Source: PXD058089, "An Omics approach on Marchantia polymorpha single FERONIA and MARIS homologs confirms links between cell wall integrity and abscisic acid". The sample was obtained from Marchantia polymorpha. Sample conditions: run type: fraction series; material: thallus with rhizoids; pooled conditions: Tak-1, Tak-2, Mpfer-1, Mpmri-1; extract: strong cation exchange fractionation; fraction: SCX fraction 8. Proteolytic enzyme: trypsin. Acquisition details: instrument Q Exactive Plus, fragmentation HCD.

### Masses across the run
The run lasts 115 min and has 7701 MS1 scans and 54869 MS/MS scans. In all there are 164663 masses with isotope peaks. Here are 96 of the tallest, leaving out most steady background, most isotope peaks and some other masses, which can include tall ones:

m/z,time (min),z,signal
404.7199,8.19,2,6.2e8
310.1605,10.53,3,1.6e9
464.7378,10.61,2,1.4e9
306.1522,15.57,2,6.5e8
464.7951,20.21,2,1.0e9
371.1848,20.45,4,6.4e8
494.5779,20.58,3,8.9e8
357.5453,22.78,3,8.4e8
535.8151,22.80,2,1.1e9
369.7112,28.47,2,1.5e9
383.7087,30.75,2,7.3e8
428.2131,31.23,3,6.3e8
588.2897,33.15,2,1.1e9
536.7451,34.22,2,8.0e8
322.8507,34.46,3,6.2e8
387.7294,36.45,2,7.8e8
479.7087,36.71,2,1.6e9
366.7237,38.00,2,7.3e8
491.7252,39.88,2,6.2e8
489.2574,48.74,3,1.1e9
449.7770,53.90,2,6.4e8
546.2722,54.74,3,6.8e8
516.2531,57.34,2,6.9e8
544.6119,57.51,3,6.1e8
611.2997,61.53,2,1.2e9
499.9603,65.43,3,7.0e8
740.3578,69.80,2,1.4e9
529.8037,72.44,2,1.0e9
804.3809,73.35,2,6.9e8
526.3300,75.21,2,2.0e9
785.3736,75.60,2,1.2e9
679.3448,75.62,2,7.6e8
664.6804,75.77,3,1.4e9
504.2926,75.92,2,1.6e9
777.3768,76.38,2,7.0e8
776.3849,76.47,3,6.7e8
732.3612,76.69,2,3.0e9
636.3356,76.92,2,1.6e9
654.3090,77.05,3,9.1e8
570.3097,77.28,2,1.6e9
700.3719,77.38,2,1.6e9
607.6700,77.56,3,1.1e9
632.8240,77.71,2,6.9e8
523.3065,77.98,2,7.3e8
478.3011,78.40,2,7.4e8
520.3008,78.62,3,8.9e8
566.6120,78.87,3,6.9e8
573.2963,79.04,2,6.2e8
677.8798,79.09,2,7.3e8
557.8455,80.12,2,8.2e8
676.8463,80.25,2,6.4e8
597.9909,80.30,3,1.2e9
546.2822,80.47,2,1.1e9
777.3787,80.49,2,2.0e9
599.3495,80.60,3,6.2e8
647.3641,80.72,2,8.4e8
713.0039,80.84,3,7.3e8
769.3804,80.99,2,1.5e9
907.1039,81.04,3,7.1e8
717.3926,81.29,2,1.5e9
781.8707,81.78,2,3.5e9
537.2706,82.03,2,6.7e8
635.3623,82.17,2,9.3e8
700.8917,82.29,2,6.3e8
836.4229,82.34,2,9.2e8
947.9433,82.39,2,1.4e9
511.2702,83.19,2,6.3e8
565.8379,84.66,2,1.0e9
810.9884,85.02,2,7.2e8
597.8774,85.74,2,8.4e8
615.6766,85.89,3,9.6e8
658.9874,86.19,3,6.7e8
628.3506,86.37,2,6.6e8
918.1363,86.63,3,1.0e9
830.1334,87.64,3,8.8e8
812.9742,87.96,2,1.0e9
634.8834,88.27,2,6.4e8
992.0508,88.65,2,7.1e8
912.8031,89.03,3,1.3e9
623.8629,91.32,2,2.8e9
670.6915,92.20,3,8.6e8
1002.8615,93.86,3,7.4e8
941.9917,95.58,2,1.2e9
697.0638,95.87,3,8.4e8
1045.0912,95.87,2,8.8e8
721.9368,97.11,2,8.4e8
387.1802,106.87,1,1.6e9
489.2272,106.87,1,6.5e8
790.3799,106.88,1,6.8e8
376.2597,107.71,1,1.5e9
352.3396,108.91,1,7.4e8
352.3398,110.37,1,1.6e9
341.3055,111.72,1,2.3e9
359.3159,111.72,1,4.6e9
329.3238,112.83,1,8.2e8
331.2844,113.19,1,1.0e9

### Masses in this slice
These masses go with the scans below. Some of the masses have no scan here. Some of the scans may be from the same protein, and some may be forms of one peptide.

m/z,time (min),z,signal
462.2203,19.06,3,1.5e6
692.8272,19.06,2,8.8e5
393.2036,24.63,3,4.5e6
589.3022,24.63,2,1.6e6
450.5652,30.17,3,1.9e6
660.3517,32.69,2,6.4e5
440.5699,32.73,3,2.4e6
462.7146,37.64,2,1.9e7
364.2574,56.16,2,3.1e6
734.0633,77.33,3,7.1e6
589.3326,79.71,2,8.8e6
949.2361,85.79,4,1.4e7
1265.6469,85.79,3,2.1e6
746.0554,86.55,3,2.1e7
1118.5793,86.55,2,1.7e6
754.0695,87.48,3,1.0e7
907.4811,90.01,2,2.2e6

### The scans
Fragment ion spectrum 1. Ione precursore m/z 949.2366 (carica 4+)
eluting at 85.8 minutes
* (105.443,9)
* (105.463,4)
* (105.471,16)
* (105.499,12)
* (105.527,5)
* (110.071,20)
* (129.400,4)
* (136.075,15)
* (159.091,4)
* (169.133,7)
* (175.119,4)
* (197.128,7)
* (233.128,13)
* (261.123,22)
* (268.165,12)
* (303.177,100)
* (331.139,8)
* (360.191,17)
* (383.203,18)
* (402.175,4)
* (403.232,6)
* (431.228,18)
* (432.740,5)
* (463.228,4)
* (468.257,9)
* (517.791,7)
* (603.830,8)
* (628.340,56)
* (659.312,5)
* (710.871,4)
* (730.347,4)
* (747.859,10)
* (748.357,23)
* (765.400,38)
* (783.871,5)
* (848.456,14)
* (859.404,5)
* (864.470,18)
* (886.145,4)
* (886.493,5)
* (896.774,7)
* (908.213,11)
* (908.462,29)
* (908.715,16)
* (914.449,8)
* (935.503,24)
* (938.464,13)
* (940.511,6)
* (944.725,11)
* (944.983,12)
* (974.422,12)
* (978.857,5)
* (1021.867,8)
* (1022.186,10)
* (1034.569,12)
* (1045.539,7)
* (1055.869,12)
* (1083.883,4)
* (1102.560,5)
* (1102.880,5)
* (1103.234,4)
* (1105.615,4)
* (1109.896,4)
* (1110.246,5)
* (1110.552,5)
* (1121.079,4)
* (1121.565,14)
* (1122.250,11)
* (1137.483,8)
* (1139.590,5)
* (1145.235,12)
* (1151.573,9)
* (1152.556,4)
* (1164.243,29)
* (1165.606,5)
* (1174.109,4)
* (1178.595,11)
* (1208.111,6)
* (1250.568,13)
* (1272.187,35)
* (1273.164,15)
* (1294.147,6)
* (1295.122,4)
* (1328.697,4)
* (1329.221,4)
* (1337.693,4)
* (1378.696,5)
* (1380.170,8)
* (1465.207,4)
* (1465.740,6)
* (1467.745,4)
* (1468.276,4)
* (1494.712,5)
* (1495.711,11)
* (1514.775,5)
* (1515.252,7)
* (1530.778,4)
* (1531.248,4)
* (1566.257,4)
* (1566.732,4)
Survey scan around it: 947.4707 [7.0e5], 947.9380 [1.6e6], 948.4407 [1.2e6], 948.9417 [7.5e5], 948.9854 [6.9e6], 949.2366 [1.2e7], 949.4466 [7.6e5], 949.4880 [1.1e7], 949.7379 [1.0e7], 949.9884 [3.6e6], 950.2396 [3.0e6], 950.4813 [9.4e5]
Peak assignments: immonium H 110.071, immonium Y 136.075, PV-CO internal 169.133, y1 175.119, PV internal 197.128, a2 233.128, b2 261.123, PVA internal 268.165, y2 303.177, b3 360.191, y6++ 383.203, a4 403.232, b4 431.228, y7++ 432.740, HPLD internal 463.228, y8++ 468.257, y9++ 517.791, y11++ 603.830, y5 628.340, b7 659.312, b8 730.347, y6 765.400, y24+++ 848.456, b9 859.404, y7 864.470, y25+++ 886.145, y35++++ 908.213, y35++++ isotope 908.462, y35++++ 2nd isotope 908.715, y8 935.503, b18++ 938.464, y26+++ 940.511, parent-NH3++++ 944.725, parent-NH3++++ isotope 944.983, b10 974.422, y27+++ 978.857, y28+++ 1021.867, y9 1034.569, y29+++ 1045.539, b31+++ 1055.869, y31+++ 1102.560, y10 1105.615, y32+++ 1121.565, b11 1137.483, y33+++ 1145.235, b22++ 1151.573, b34+++ 1164.243, y22-NH3++ 1165.606, y22++ 1174.109, b23++ 1208.111, b12 1250.568, y24++ 1272.187, b25++ 1294.147, y13 1378.696, b27++ 1380.170, b29++ 1465.207, y27++ 1467.745, b30++ 1514.775
Best match: YPVAGGNAEDYLPVATTRPETVLGDTAVAVHPLDQR via the M+1 peak
P(correct): 0.90
Runners-up: PYVAGGNAEDYLPVATTRPETVLGDTAVAVHPLDQR via the M+1 peak [0.10]
Protein: valine--tRNA ligase (MARPO_0040s0139, A0A2R6X2Y6)

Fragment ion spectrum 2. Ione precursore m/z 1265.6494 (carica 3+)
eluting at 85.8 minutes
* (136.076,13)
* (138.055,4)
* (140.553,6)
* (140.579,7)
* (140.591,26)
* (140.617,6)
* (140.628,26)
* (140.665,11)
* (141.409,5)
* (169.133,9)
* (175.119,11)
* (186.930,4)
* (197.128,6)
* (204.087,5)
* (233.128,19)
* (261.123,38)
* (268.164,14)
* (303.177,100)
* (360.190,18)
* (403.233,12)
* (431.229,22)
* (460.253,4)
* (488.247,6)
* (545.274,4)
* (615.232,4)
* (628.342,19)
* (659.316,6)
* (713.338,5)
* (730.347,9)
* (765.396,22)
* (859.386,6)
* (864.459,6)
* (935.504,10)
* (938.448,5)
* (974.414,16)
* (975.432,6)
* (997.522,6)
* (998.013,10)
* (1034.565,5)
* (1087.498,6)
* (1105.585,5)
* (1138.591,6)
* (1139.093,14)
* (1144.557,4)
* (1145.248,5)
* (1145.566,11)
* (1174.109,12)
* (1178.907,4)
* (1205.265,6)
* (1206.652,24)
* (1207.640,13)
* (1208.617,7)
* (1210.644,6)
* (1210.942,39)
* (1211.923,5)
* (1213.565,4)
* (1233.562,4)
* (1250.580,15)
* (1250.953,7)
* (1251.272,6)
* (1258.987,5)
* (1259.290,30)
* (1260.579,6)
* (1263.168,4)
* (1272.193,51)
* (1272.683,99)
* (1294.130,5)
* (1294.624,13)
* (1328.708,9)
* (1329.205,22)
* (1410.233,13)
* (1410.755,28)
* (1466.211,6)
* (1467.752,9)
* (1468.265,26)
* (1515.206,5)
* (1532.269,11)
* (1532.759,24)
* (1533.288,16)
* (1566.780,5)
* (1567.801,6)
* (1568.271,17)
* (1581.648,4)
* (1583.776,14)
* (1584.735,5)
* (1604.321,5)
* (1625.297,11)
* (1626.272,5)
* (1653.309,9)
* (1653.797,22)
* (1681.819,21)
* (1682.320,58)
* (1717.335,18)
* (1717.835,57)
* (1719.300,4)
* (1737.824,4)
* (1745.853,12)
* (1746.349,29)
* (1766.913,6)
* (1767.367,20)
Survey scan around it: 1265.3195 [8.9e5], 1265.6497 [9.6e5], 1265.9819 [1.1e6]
Peak assignments: immonium Y 136.076, PV-CO internal 169.133, y1 175.119, PV internal 197.128, a2 233.128, b2 261.123, PVA internal 268.164, y2 303.177, b3 360.190, a4 403.233, b4 431.229, a5 460.253, b5 488.247, b6 545.274, y5 628.342, b7 659.316, b8-NH3 713.338, b8 730.347, y6 765.396, b9 859.386, y7 864.459, y8 935.504, b18++ 938.448, b10 974.414, y9 1034.565, y10 1105.585, y21++ 1138.591, y21++ isotope 1139.093, y33+++ 1145.248, y22++ 1174.109, y11 1206.652, b12-NH3 1233.562, b12 1250.580, parent-H2O+++ 1258.987, parent-NH3+++ 1259.290, y24-H2O++ 1263.168, y24++ 1272.193, b25++ 1294.130, b25++ isotope 1294.624, y25++ 1328.708, y25++ isotope 1329.205, y26++ 1410.233, y27++ 1467.752, y27++ isotope 1468.265, y28++ 1532.269, y28++ isotope 1532.759, y29++ 1567.801, y31++ 1653.309, y31++ isotope 1653.797, y32++ 1681.819, y32++ isotope 1682.320, y33++ 1717.335, y33++ isotope 1717.835, b34++ 1745.853, b34++ isotope 1746.349, y34++ 1766.913
Best match: YPVAGGNAEDYLPVATTRPETVLGDTAVAVHPLDQR via the M+2 peak
P(correct): 0.99
Runners-up: nothing close
Protein: valine--tRNA ligase (MARPO_0040s0139, A0A2R6X2Y6)

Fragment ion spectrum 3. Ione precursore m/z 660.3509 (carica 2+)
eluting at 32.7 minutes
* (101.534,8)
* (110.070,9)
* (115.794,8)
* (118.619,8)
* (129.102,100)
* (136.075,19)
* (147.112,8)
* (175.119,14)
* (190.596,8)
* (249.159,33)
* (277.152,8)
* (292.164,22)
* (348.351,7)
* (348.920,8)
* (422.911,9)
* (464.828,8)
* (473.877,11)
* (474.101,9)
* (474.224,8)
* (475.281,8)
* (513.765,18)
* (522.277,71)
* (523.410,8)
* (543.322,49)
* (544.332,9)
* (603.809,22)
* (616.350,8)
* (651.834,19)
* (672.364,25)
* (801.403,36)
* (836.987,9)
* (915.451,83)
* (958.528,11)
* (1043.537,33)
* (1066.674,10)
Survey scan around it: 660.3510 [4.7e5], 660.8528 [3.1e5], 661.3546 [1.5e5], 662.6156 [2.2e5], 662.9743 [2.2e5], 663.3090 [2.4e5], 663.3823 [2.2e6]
Peak assignments: immonium Y 136.075, y1 175.119, a2 249.159, b2 277.152, YK internal 292.164, y9-NH3++ 513.765, y9++ 522.277, y5 543.322, y10++ 603.809, parent-NH3++ 651.834, y6 672.364, y7 801.403, y8 915.451, y9 1043.537
Best match: LYKNEEPLSAR
P(correct): 0.99
Runners-up: nothing close
Protein: valine--tRNA ligase (MARPO_0040s0139, A0A2R6X2Y6)

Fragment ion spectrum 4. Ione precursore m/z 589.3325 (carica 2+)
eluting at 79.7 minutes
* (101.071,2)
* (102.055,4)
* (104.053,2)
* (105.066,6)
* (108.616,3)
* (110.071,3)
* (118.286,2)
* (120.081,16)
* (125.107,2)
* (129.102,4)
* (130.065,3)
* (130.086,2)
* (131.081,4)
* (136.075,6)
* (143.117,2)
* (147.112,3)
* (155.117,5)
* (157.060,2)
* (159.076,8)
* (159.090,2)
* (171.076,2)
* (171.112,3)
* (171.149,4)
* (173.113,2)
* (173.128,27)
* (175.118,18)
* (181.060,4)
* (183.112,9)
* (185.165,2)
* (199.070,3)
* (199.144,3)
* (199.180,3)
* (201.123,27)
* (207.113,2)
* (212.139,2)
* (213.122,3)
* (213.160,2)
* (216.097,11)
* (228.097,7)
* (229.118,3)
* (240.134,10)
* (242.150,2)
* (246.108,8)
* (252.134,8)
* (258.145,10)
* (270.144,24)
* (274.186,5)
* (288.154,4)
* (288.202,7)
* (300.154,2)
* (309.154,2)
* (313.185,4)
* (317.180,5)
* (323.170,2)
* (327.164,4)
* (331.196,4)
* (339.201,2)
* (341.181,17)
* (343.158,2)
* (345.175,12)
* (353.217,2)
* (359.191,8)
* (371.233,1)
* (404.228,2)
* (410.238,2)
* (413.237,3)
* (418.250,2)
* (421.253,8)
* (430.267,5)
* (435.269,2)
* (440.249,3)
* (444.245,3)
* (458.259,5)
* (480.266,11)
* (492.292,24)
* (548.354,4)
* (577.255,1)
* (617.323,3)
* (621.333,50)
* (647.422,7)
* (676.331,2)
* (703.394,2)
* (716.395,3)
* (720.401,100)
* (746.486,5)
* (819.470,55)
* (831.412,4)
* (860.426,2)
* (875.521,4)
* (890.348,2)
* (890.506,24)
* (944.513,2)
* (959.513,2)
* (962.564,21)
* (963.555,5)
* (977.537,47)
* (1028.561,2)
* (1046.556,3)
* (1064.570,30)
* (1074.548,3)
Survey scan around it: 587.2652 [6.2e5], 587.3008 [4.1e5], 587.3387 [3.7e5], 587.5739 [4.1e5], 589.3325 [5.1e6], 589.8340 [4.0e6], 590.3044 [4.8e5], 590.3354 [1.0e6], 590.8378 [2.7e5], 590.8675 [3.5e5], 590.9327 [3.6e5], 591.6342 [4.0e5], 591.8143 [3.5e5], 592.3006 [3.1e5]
Peak assignments: immonium E 102.055, immonium F 120.081, SA-CO internal 131.081, AV-CO internal 143.117, SA internal 159.076, AV internal 171.112, VV-CO internal 171.149, a2 173.128, y1 175.118, b2-H2O 183.112, VV internal 199.144, b2 201.123, SSA-H2O internal 228.097, VE internal 229.118, SAV-H2O internal 240.134, SSA internal 246.108, SAV internal 258.145, b3-H2O 270.144, y2 274.186, b3 288.154, VEA internal 300.154, a4 331.196, b4-H2O 341.181, SSAV internal 345.175, b4 359.191, y3-NH3 404.228, y7++ 410.238, y3 421.253, a5 430.267, b5-H2O 440.249, b5 458.259, y9-H2O++ 480.266, y4 492.292, y5 621.333, y6 720.401, y7 819.470, y8 890.506, y9 977.537, y10-H2O 1046.556, y10 1064.570
Best match: LSSAVVEAFVR
P(correct): 0.99
Runners-up: nothing close
Protein: valine--tRNA ligase (MARPO_0040s0139, A0A2R6X2Y6)

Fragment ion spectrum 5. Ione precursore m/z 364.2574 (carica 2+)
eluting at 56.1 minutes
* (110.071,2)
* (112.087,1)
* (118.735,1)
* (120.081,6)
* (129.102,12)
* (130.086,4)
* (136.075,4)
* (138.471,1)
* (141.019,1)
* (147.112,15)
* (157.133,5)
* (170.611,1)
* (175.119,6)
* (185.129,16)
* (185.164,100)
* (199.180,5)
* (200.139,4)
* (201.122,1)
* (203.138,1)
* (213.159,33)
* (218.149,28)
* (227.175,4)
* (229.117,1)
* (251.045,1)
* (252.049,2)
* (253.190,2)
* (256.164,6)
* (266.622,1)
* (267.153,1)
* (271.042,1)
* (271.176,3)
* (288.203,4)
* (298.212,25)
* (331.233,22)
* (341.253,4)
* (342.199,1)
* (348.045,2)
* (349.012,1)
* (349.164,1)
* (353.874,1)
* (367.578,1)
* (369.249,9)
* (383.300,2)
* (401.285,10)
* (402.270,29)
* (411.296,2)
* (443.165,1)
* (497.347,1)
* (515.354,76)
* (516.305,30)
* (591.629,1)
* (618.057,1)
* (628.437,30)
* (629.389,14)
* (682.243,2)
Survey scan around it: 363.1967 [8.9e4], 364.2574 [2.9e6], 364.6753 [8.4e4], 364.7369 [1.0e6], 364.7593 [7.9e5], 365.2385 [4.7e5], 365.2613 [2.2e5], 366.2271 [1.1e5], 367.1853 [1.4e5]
Peak assignments: y1-H2O 129.102, y1-NH3 130.086, y1 147.112, IA-CO internal 157.133, IA internal 185.129, a2 185.164, LI-CO internal 199.180, y2-H2O 200.139, y2-NH3 201.122, b2 213.159, y2 218.149, LI internal 227.175, ALA internal 256.164, LIA internal 298.212, y3 331.233, IALA internal 369.249, y4 402.270, LIAL internal 411.296, y5 515.354, y6 628.437
Best match: VLIALAK
P(correct): 0.98
Runners-up: nothing close
Protein: valine--tRNA ligase (MARPO_0040s0139, A0A2R6X2Y6)

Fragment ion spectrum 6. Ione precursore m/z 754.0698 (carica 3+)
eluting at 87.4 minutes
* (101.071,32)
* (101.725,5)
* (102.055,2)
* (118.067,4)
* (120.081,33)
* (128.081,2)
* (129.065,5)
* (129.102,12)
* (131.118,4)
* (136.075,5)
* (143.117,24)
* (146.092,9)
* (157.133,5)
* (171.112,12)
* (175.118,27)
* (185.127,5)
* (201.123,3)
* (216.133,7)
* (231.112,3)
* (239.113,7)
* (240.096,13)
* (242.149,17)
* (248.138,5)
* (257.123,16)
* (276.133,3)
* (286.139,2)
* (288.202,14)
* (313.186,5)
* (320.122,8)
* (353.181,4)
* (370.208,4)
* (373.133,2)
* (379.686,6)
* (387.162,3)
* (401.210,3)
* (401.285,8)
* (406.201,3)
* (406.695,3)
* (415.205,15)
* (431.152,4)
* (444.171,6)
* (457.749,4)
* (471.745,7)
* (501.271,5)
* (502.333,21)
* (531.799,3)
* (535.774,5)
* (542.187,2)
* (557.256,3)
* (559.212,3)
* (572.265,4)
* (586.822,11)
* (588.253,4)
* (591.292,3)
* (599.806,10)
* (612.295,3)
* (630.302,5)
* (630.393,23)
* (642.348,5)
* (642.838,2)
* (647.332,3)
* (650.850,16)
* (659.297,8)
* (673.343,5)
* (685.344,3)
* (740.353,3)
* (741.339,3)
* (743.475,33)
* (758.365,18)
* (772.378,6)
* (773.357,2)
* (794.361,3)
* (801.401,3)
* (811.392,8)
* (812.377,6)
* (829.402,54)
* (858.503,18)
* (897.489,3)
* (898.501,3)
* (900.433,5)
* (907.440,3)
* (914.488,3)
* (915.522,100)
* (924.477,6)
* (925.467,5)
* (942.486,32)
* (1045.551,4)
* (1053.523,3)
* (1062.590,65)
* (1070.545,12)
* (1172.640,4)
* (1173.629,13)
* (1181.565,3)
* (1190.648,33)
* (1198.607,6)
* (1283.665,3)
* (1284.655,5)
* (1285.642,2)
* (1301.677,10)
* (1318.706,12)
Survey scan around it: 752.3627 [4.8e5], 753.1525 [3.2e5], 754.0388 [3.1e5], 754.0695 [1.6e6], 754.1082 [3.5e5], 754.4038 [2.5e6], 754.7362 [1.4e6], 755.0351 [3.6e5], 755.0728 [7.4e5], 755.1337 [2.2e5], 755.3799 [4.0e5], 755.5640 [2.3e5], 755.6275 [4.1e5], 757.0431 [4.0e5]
Peak assignments: immonium Q 101.071, immonium E 102.055, immonium F 120.081, a2 143.117, AL-CO internal 157.133, b2 171.112, y1 175.118, AL internal 185.127, LS internal 201.123, SK internal 216.133, LQ internal 242.149, QF-CO internal 248.138, QQ internal 257.123, QF internal 276.133, GDL internal 286.139, y2 288.202, QAL internal 313.186, FGD internal 320.122, LQQ internal 370.208, DEQ internal 373.133, b7++ 379.686, y3 401.285, b8-H2O++ 406.201, b8-NH3++ 406.695, b8++ 415.205, DEQA internal 444.171, b9++ 471.745, y4 502.333, y9++ 531.799, b10++ 535.774, y10-H2O++ 586.822, b11-NH3++ 591.292, b11++ 599.806, b6-H2O 612.295, b6 630.302, y5 630.393, y11-H2O++ 650.850, b12++ 673.343, b7-H2O 740.353, b7-NH3 741.339, y6 743.475, b7 758.365, b8-H2O 811.392, b8-NH3 812.377, b8 829.402, y7 858.503, y8-NH3 898.501, a9 914.488, y8 915.522, b9-H2O 924.477, b9-NH3 925.467, b9 942.486, y18++ 1045.551, b10-NH3 1053.523, y9 1062.590, b10 1070.545, y10-H2O 1172.640, y10-NH3 1173.629, b11-NH3 1181.565, y10 1190.648, b11 1198.607, y11-NH3 1301.677, y11 1318.706
Best match: GLSKDEQALQQFGDLQTLIR
P(correct): 0.99
Runners-up: nothing close
Protein: valine--tRNA ligase (MARPO_0040s0139, A0A2R6X2Y6)

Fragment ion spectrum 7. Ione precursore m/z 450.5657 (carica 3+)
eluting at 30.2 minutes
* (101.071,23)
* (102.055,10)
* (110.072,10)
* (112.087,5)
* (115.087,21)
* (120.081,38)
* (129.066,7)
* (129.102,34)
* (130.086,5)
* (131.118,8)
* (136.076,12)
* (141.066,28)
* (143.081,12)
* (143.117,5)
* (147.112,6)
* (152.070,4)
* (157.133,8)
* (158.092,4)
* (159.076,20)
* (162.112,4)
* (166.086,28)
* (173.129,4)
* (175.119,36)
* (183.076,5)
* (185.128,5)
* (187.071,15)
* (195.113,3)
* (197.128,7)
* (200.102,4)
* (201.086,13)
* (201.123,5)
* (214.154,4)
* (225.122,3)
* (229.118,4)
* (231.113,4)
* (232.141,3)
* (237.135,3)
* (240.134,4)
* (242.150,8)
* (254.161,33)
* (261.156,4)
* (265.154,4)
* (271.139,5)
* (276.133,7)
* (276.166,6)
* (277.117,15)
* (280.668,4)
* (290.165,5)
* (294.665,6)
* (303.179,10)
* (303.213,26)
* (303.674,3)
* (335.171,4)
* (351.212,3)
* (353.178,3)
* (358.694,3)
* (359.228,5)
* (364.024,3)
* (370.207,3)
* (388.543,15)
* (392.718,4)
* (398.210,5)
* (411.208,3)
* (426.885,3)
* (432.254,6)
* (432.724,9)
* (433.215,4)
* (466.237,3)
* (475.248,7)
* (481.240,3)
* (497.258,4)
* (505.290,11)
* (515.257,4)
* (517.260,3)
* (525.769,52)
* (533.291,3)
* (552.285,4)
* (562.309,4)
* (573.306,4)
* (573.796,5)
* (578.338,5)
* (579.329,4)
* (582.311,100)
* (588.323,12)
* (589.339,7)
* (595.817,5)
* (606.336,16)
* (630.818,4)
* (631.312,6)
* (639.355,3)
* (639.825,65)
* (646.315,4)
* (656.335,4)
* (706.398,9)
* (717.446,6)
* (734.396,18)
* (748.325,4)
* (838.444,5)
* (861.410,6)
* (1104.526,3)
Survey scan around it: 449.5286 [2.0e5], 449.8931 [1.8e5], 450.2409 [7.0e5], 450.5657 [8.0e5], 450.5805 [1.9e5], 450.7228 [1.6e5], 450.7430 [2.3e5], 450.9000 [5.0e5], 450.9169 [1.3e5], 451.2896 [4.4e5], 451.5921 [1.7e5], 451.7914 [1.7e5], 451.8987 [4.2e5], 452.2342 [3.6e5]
Peak assignments: immonium E 102.055, immonium R-NH3 112.087, immonium F 120.081, y1-NH3 158.092, a2 159.076, y1 175.119, b2 187.071, y4++ 290.165, y2 303.213, y9+++ 388.543, y10+++ 426.885, y3 432.254, y7++ 497.258, y8-NH3++ 517.260, y8++ 525.769, y9-H2O++ 573.306, y9-NH3++ 573.796, y4 579.329, y9++ 582.311, y10-H2O++ 630.818, y10-NH3++ 631.312, y10++ 639.825
Best match: ADLGREEFEKR
P(correct): 0.99
Runners-up: nothing close
Protein: valine--tRNA ligase (MARPO_0040s0139, A0A2R6X2Y6)

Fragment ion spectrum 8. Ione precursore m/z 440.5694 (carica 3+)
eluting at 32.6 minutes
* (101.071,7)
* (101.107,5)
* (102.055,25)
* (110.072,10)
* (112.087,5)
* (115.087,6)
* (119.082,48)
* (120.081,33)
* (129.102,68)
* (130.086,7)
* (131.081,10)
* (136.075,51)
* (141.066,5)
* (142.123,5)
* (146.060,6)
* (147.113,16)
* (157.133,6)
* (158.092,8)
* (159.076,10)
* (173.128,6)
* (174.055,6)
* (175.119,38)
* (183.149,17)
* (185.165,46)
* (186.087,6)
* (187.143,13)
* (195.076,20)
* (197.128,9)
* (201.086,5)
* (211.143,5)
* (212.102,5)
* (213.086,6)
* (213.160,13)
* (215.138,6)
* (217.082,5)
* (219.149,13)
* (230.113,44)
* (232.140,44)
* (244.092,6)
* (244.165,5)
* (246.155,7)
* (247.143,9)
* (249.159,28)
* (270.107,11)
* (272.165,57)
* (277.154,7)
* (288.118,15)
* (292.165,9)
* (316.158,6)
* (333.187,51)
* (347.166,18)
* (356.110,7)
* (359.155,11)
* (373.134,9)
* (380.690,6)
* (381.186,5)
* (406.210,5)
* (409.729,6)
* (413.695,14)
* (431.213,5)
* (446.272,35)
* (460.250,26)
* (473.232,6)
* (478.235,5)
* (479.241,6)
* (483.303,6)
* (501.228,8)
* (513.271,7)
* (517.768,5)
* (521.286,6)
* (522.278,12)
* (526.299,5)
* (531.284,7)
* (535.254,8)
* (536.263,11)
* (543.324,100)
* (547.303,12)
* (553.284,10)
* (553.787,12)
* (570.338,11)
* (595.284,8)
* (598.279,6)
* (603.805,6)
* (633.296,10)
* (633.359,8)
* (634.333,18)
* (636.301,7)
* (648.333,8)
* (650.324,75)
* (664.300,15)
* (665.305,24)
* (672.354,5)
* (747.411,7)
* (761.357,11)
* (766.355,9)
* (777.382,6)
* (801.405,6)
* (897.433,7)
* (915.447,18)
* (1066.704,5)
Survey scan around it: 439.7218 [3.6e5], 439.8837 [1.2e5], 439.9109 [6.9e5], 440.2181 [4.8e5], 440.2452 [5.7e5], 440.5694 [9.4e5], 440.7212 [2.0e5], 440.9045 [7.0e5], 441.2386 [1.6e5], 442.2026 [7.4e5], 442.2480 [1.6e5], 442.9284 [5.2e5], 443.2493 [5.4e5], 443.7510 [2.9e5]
The same neutral mass as scan 3, at another charge and at about the same time. The peaks in common include scan 3's b2, y1, y5, y7, y8, y9++ and y10++.
Peak assignments: immonium K 101.107, immonium E 102.055, immonium R-NH3 112.087, immonium Y 136.075, y1-NH3 158.092, y1 175.119, y2 246.155, a2 249.159, y5++ 272.165, b2 277.154, y3-NH3 316.158, y3 333.187, NEE internal 373.134, YKN internal 406.210, y4 446.272, KNEE internal 501.228, y9-H2O++ 513.271, y9++ 522.278, y5-NH3 526.299, y5 543.324, y10++ 603.805, b5 648.333, b6 777.382, y7 801.405, y8-H2O 897.433, y8 915.447
Best match: LYKNEEPLSAR
P(correct): 0.99
Runners-up: nothing close
Protein: valine--tRNA ligase (MARPO_0040s0139, A0A2R6X2Y6)

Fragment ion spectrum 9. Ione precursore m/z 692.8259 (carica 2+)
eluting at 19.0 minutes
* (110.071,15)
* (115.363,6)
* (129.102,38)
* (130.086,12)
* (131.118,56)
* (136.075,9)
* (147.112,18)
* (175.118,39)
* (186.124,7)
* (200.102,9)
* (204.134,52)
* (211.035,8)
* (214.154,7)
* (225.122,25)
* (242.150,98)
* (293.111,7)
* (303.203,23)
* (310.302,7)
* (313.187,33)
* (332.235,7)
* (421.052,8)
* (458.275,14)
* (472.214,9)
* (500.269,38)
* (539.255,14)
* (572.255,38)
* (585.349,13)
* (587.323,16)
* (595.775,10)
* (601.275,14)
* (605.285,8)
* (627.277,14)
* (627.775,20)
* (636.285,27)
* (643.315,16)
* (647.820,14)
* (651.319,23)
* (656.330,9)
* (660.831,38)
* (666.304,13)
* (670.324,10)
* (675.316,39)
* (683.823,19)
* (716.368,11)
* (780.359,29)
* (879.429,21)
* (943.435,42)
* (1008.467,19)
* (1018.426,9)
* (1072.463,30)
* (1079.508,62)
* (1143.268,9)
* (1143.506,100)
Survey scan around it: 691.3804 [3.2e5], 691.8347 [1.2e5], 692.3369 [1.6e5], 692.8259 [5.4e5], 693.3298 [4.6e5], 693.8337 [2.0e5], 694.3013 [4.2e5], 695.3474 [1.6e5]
Peak assignments: immonium Y 136.075, y1 175.118, QA internal 200.102, a2 214.154, b2-NH3 225.122, b2 242.150, EY internal 293.111, b3 313.187, y7++ 472.214, y9++ 572.255, y5-CH4SO 587.323, b5 605.285, y10-H2O++ 627.277, y10-NH3++ 627.775, y10++ 636.285, y5 651.319, parent-CH4SO++ 660.831, parent-H2O++ 683.823, y6-CH4SO 716.368, y6 780.359, y7-CH4SO 879.429, y7 943.435, y8-CH4SO 1008.467, y8 1072.463, y9-CH4SO 1079.508, y9 1143.506
Best match: LQAEYESNM[+15.9949]KR
P(correct): 0.90
Runners-up: nothing close
Protein: valine--tRNA ligase (MARPO_0040s0139, A0A2R6X2Y6)

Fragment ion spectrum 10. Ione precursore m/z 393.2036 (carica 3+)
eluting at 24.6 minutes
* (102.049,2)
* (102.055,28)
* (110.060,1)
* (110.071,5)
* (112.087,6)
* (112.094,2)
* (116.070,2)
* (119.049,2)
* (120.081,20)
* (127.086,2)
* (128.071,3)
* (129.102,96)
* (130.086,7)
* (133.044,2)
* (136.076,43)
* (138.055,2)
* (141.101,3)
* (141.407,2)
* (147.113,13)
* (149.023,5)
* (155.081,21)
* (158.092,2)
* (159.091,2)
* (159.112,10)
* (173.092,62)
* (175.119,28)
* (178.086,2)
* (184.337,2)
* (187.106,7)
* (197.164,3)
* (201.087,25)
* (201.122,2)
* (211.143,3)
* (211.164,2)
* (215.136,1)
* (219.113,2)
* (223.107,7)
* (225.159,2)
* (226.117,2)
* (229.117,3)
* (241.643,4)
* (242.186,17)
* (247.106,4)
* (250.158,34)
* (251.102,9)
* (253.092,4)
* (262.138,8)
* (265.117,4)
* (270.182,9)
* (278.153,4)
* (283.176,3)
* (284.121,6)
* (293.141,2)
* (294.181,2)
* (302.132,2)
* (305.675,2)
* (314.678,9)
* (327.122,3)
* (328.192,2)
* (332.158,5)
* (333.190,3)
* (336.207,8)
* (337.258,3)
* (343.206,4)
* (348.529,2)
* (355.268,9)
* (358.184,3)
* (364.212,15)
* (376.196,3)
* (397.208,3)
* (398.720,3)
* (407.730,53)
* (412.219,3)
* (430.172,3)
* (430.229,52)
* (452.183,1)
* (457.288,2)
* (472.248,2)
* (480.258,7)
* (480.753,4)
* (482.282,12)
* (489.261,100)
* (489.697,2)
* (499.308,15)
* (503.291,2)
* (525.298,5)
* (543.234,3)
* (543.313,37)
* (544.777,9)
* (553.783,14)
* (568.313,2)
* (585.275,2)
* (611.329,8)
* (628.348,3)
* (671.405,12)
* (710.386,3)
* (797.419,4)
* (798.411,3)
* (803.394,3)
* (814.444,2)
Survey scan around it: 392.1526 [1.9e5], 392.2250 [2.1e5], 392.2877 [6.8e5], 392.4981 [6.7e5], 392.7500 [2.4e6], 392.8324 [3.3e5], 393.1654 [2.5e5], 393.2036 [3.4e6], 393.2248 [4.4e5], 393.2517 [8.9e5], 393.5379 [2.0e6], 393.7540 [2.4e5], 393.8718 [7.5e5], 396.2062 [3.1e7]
Peak assignments: immonium E 102.055, immonium R-NH3 112.087, immonium Y 136.076, y1-NH3 158.092, SV-CO internal 159.112, a2 173.092, y1 175.119, SV internal 187.106, b2 201.087, VE-CO internal 201.122, YS-CO internal 223.107, VE internal 229.117, y4-NH3++ 241.643, y4++ 250.158, YS internal 251.102, y5-H2O++ 305.675, y5++ 314.678, y6++ 364.212, VEPA internal 397.208, y7-H2O++ 398.720, y7++ 407.730, y8-H2O++ 480.258, y8-NH3++ 480.753, y4-NH3 482.282, y8++ 489.261, y4 499.308, y9-H2O++ 544.777, y9++ 553.783, y5-NH3 611.329, y5 628.348, y7-NH3 797.419, y7 814.444
Best match: AEYSVEPARR
P(correct): 0.99
Runners-up: nothing close
Protein: valine--tRNA ligase (MARPO_0040s0139, A0A2R6X2Y6)
Probable co-eluting peptide: IKIPADK/2 at m/z 392.75, with y1 147.113, b2 242.186, y2 262.138, b3 355.268, y4 430.229, y5 543.313, y6 671.405

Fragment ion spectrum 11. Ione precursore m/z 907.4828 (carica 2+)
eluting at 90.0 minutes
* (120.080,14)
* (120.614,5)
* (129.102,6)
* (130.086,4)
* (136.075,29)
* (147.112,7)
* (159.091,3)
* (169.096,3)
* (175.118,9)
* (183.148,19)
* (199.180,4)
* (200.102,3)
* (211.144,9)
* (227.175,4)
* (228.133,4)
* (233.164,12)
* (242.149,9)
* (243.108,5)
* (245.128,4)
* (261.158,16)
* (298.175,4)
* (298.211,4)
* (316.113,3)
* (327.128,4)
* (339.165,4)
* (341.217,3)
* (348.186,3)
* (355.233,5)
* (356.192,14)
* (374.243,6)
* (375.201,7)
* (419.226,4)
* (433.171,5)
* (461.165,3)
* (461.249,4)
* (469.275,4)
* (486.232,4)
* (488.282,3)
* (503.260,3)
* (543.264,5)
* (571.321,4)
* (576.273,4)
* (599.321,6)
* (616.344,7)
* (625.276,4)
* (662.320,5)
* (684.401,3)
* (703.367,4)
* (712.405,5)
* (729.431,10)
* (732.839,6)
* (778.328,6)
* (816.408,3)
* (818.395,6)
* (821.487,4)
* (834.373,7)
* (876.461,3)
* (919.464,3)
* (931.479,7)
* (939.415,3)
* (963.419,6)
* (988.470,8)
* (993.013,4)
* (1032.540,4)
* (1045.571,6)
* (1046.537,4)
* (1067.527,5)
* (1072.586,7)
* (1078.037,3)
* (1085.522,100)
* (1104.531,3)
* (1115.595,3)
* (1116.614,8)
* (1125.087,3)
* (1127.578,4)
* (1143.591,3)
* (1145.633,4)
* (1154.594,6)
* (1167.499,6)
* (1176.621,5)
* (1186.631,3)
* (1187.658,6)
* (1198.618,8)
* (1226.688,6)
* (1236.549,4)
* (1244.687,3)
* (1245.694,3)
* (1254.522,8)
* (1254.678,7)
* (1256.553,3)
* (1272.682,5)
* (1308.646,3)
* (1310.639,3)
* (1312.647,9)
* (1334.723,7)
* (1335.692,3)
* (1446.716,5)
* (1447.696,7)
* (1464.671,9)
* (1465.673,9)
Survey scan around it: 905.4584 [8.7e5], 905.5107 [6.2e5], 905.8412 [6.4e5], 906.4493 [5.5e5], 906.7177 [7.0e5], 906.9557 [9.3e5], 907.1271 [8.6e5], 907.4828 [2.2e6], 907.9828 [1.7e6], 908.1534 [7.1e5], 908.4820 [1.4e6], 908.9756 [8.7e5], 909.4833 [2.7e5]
Peak assignments: immonium F 120.080, y1-H2O 129.102, y1-NH3 130.086, y1 147.112, immonium W 159.091, a2 233.164, b2 261.158, PIS internal 298.175, ILQ internal 355.233, LQN internal 356.192, b3 374.243, y4 461.249, ILQN internal 469.275, y10++ 543.264, y5 576.273, b5-NH3 599.321, b5 616.344, PPISDD internal 625.276, b6-NH3 712.405, b6 729.431, y7 778.328, y9 988.470, y10 1085.522, y12 1312.647, b12-H2O 1335.692
Best match: FILQNLPPISDDAGWK
P(correct): 0.90
Runners-up: nothing close
Protein: valine--tRNA ligase (MARPO_0040s0139, A0A2R6X2Y6)

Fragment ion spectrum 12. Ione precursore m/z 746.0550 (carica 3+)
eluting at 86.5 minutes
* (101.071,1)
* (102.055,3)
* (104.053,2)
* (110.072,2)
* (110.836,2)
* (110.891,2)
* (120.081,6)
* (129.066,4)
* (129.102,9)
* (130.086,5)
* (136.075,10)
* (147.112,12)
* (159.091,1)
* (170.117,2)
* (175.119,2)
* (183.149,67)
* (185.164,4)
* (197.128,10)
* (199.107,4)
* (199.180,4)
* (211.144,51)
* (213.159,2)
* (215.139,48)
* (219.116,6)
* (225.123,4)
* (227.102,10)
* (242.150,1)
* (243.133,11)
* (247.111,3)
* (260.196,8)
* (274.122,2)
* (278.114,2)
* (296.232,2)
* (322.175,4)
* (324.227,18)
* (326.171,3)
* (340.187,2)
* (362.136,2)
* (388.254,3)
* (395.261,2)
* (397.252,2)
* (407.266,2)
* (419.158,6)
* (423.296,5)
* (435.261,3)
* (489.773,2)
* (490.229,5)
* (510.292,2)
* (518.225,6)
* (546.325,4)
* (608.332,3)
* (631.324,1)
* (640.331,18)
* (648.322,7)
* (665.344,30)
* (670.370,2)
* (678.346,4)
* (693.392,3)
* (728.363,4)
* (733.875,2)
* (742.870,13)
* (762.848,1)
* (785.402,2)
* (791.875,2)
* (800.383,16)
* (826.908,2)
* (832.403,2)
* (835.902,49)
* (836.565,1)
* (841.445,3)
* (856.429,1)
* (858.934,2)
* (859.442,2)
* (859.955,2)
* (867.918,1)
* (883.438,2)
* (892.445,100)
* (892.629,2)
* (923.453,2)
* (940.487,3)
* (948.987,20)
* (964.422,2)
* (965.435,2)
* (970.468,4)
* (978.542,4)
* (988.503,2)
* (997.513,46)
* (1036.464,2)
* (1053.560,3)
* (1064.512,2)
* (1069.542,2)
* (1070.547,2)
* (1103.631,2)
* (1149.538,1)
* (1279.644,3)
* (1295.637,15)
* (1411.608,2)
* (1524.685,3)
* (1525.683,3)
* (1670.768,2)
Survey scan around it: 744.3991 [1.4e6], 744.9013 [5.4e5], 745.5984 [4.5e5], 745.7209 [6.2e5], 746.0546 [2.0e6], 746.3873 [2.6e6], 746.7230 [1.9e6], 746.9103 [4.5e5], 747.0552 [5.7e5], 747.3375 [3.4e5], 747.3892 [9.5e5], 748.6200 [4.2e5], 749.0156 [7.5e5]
Peak assignments: GA-CO internal 101.071, a1 102.055, immonium F 120.081, GA internal 129.066, y1-H2O 129.102, y1-NH3 130.086, immonium Y 136.075, y1 147.112, IP-CO internal 183.149, IP internal 211.144, a2 215.139, b2-H2O 225.123, GAL internal 242.150, b2 243.133, y2 260.196, b3-H2O 322.175, IPI internal 324.227, b3 340.187, y4 388.254, b4-H2O 435.261, y9++ 489.773, PIIAD internal 510.292, y6 546.325, y18+++ 665.344, y12++ 678.346, y7 693.392, y13++ 742.870, y14-NH3++ 791.875, y14++ 800.383, y15++ 835.902, y16-H2O++ 883.438, y16++ 892.445, y17++ 948.987, y9 978.542, y18-H2O++ 988.503, y18++ 997.513
Best match: EIPIIADEYVDREFGTGALK
P(correct): 0.99
Runners-up: nothing close
Protein: valine--tRNA ligase (MARPO_0040s0139, A0A2R6X2Y6)

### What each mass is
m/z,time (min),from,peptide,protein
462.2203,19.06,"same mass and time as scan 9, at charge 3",LQAEYESNM[+15.9949]KR,valine--tRNA ligase (A0A2R6X2Y6)
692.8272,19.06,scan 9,LQAEYESNM[+15.9949]KR,valine--tRNA ligase (A0A2R6X2Y6)
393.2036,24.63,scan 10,AEYSVEPARR,valine--tRNA ligase (A0A2R6X2Y6)
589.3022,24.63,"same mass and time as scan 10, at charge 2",AEYSVEPARR,valine--tRNA ligase (A0A2R6X2Y6)
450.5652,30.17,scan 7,ADLGREEFEKR,valine--tRNA ligase (A0A2R6X2Y6)
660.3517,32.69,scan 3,LYKNEEPLSAR,valine--tRNA ligase (A0A2R6X2Y6)
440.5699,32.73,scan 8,LYKNEEPLSAR,valine--tRNA ligase (A0A2R6X2Y6)
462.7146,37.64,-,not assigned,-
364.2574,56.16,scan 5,VLIALAK,valine--tRNA ligase (A0A2R6X2Y6)
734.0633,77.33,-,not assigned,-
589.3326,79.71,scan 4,LSSAVVEAFVR,valine--tRNA ligase (A0A2R6X2Y6)
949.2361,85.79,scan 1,YPVAGGNAEDYLPVATTRPETVLGDTAVAVHPLDQR via the M+1 peak,valine--tRNA ligase (A0A2R6X2Y6)
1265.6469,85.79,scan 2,YPVAGGNAEDYLPVATTRPETVLGDTAVAVHPLDQR via the M+2 peak,valine--tRNA ligase (A0A2R6X2Y6)
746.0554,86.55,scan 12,EIPIIADEYVDREFGTGALK,valine--tRNA ligase (A0A2R6X2Y6)
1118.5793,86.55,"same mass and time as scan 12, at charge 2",EIPIIADEYVDREFGTGALK,valine--tRNA ligase (A0A2R6X2Y6)
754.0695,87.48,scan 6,GLSKDEQALQQFGDLQTLIR,valine--tRNA ligase (A0A2R6X2Y6)
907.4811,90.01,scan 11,FILQNLPPISDDAGWK,valine--tRNA ligase (A0A2R6X2Y6)

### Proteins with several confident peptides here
- Scans 1, 2, 3, 4, 5, 6, 7, 8, 9, 10, 11 and 12: 10 peptides of valine--tRNA ligase (MARPO_0040s0139, A0A2R6X2Y6). These scans cover residues 236-246, 282-292, 335-370, 388-407, 728-743, 811-821, 869-888, 895-904, 925-931 and 985-995 of its 1043 residues.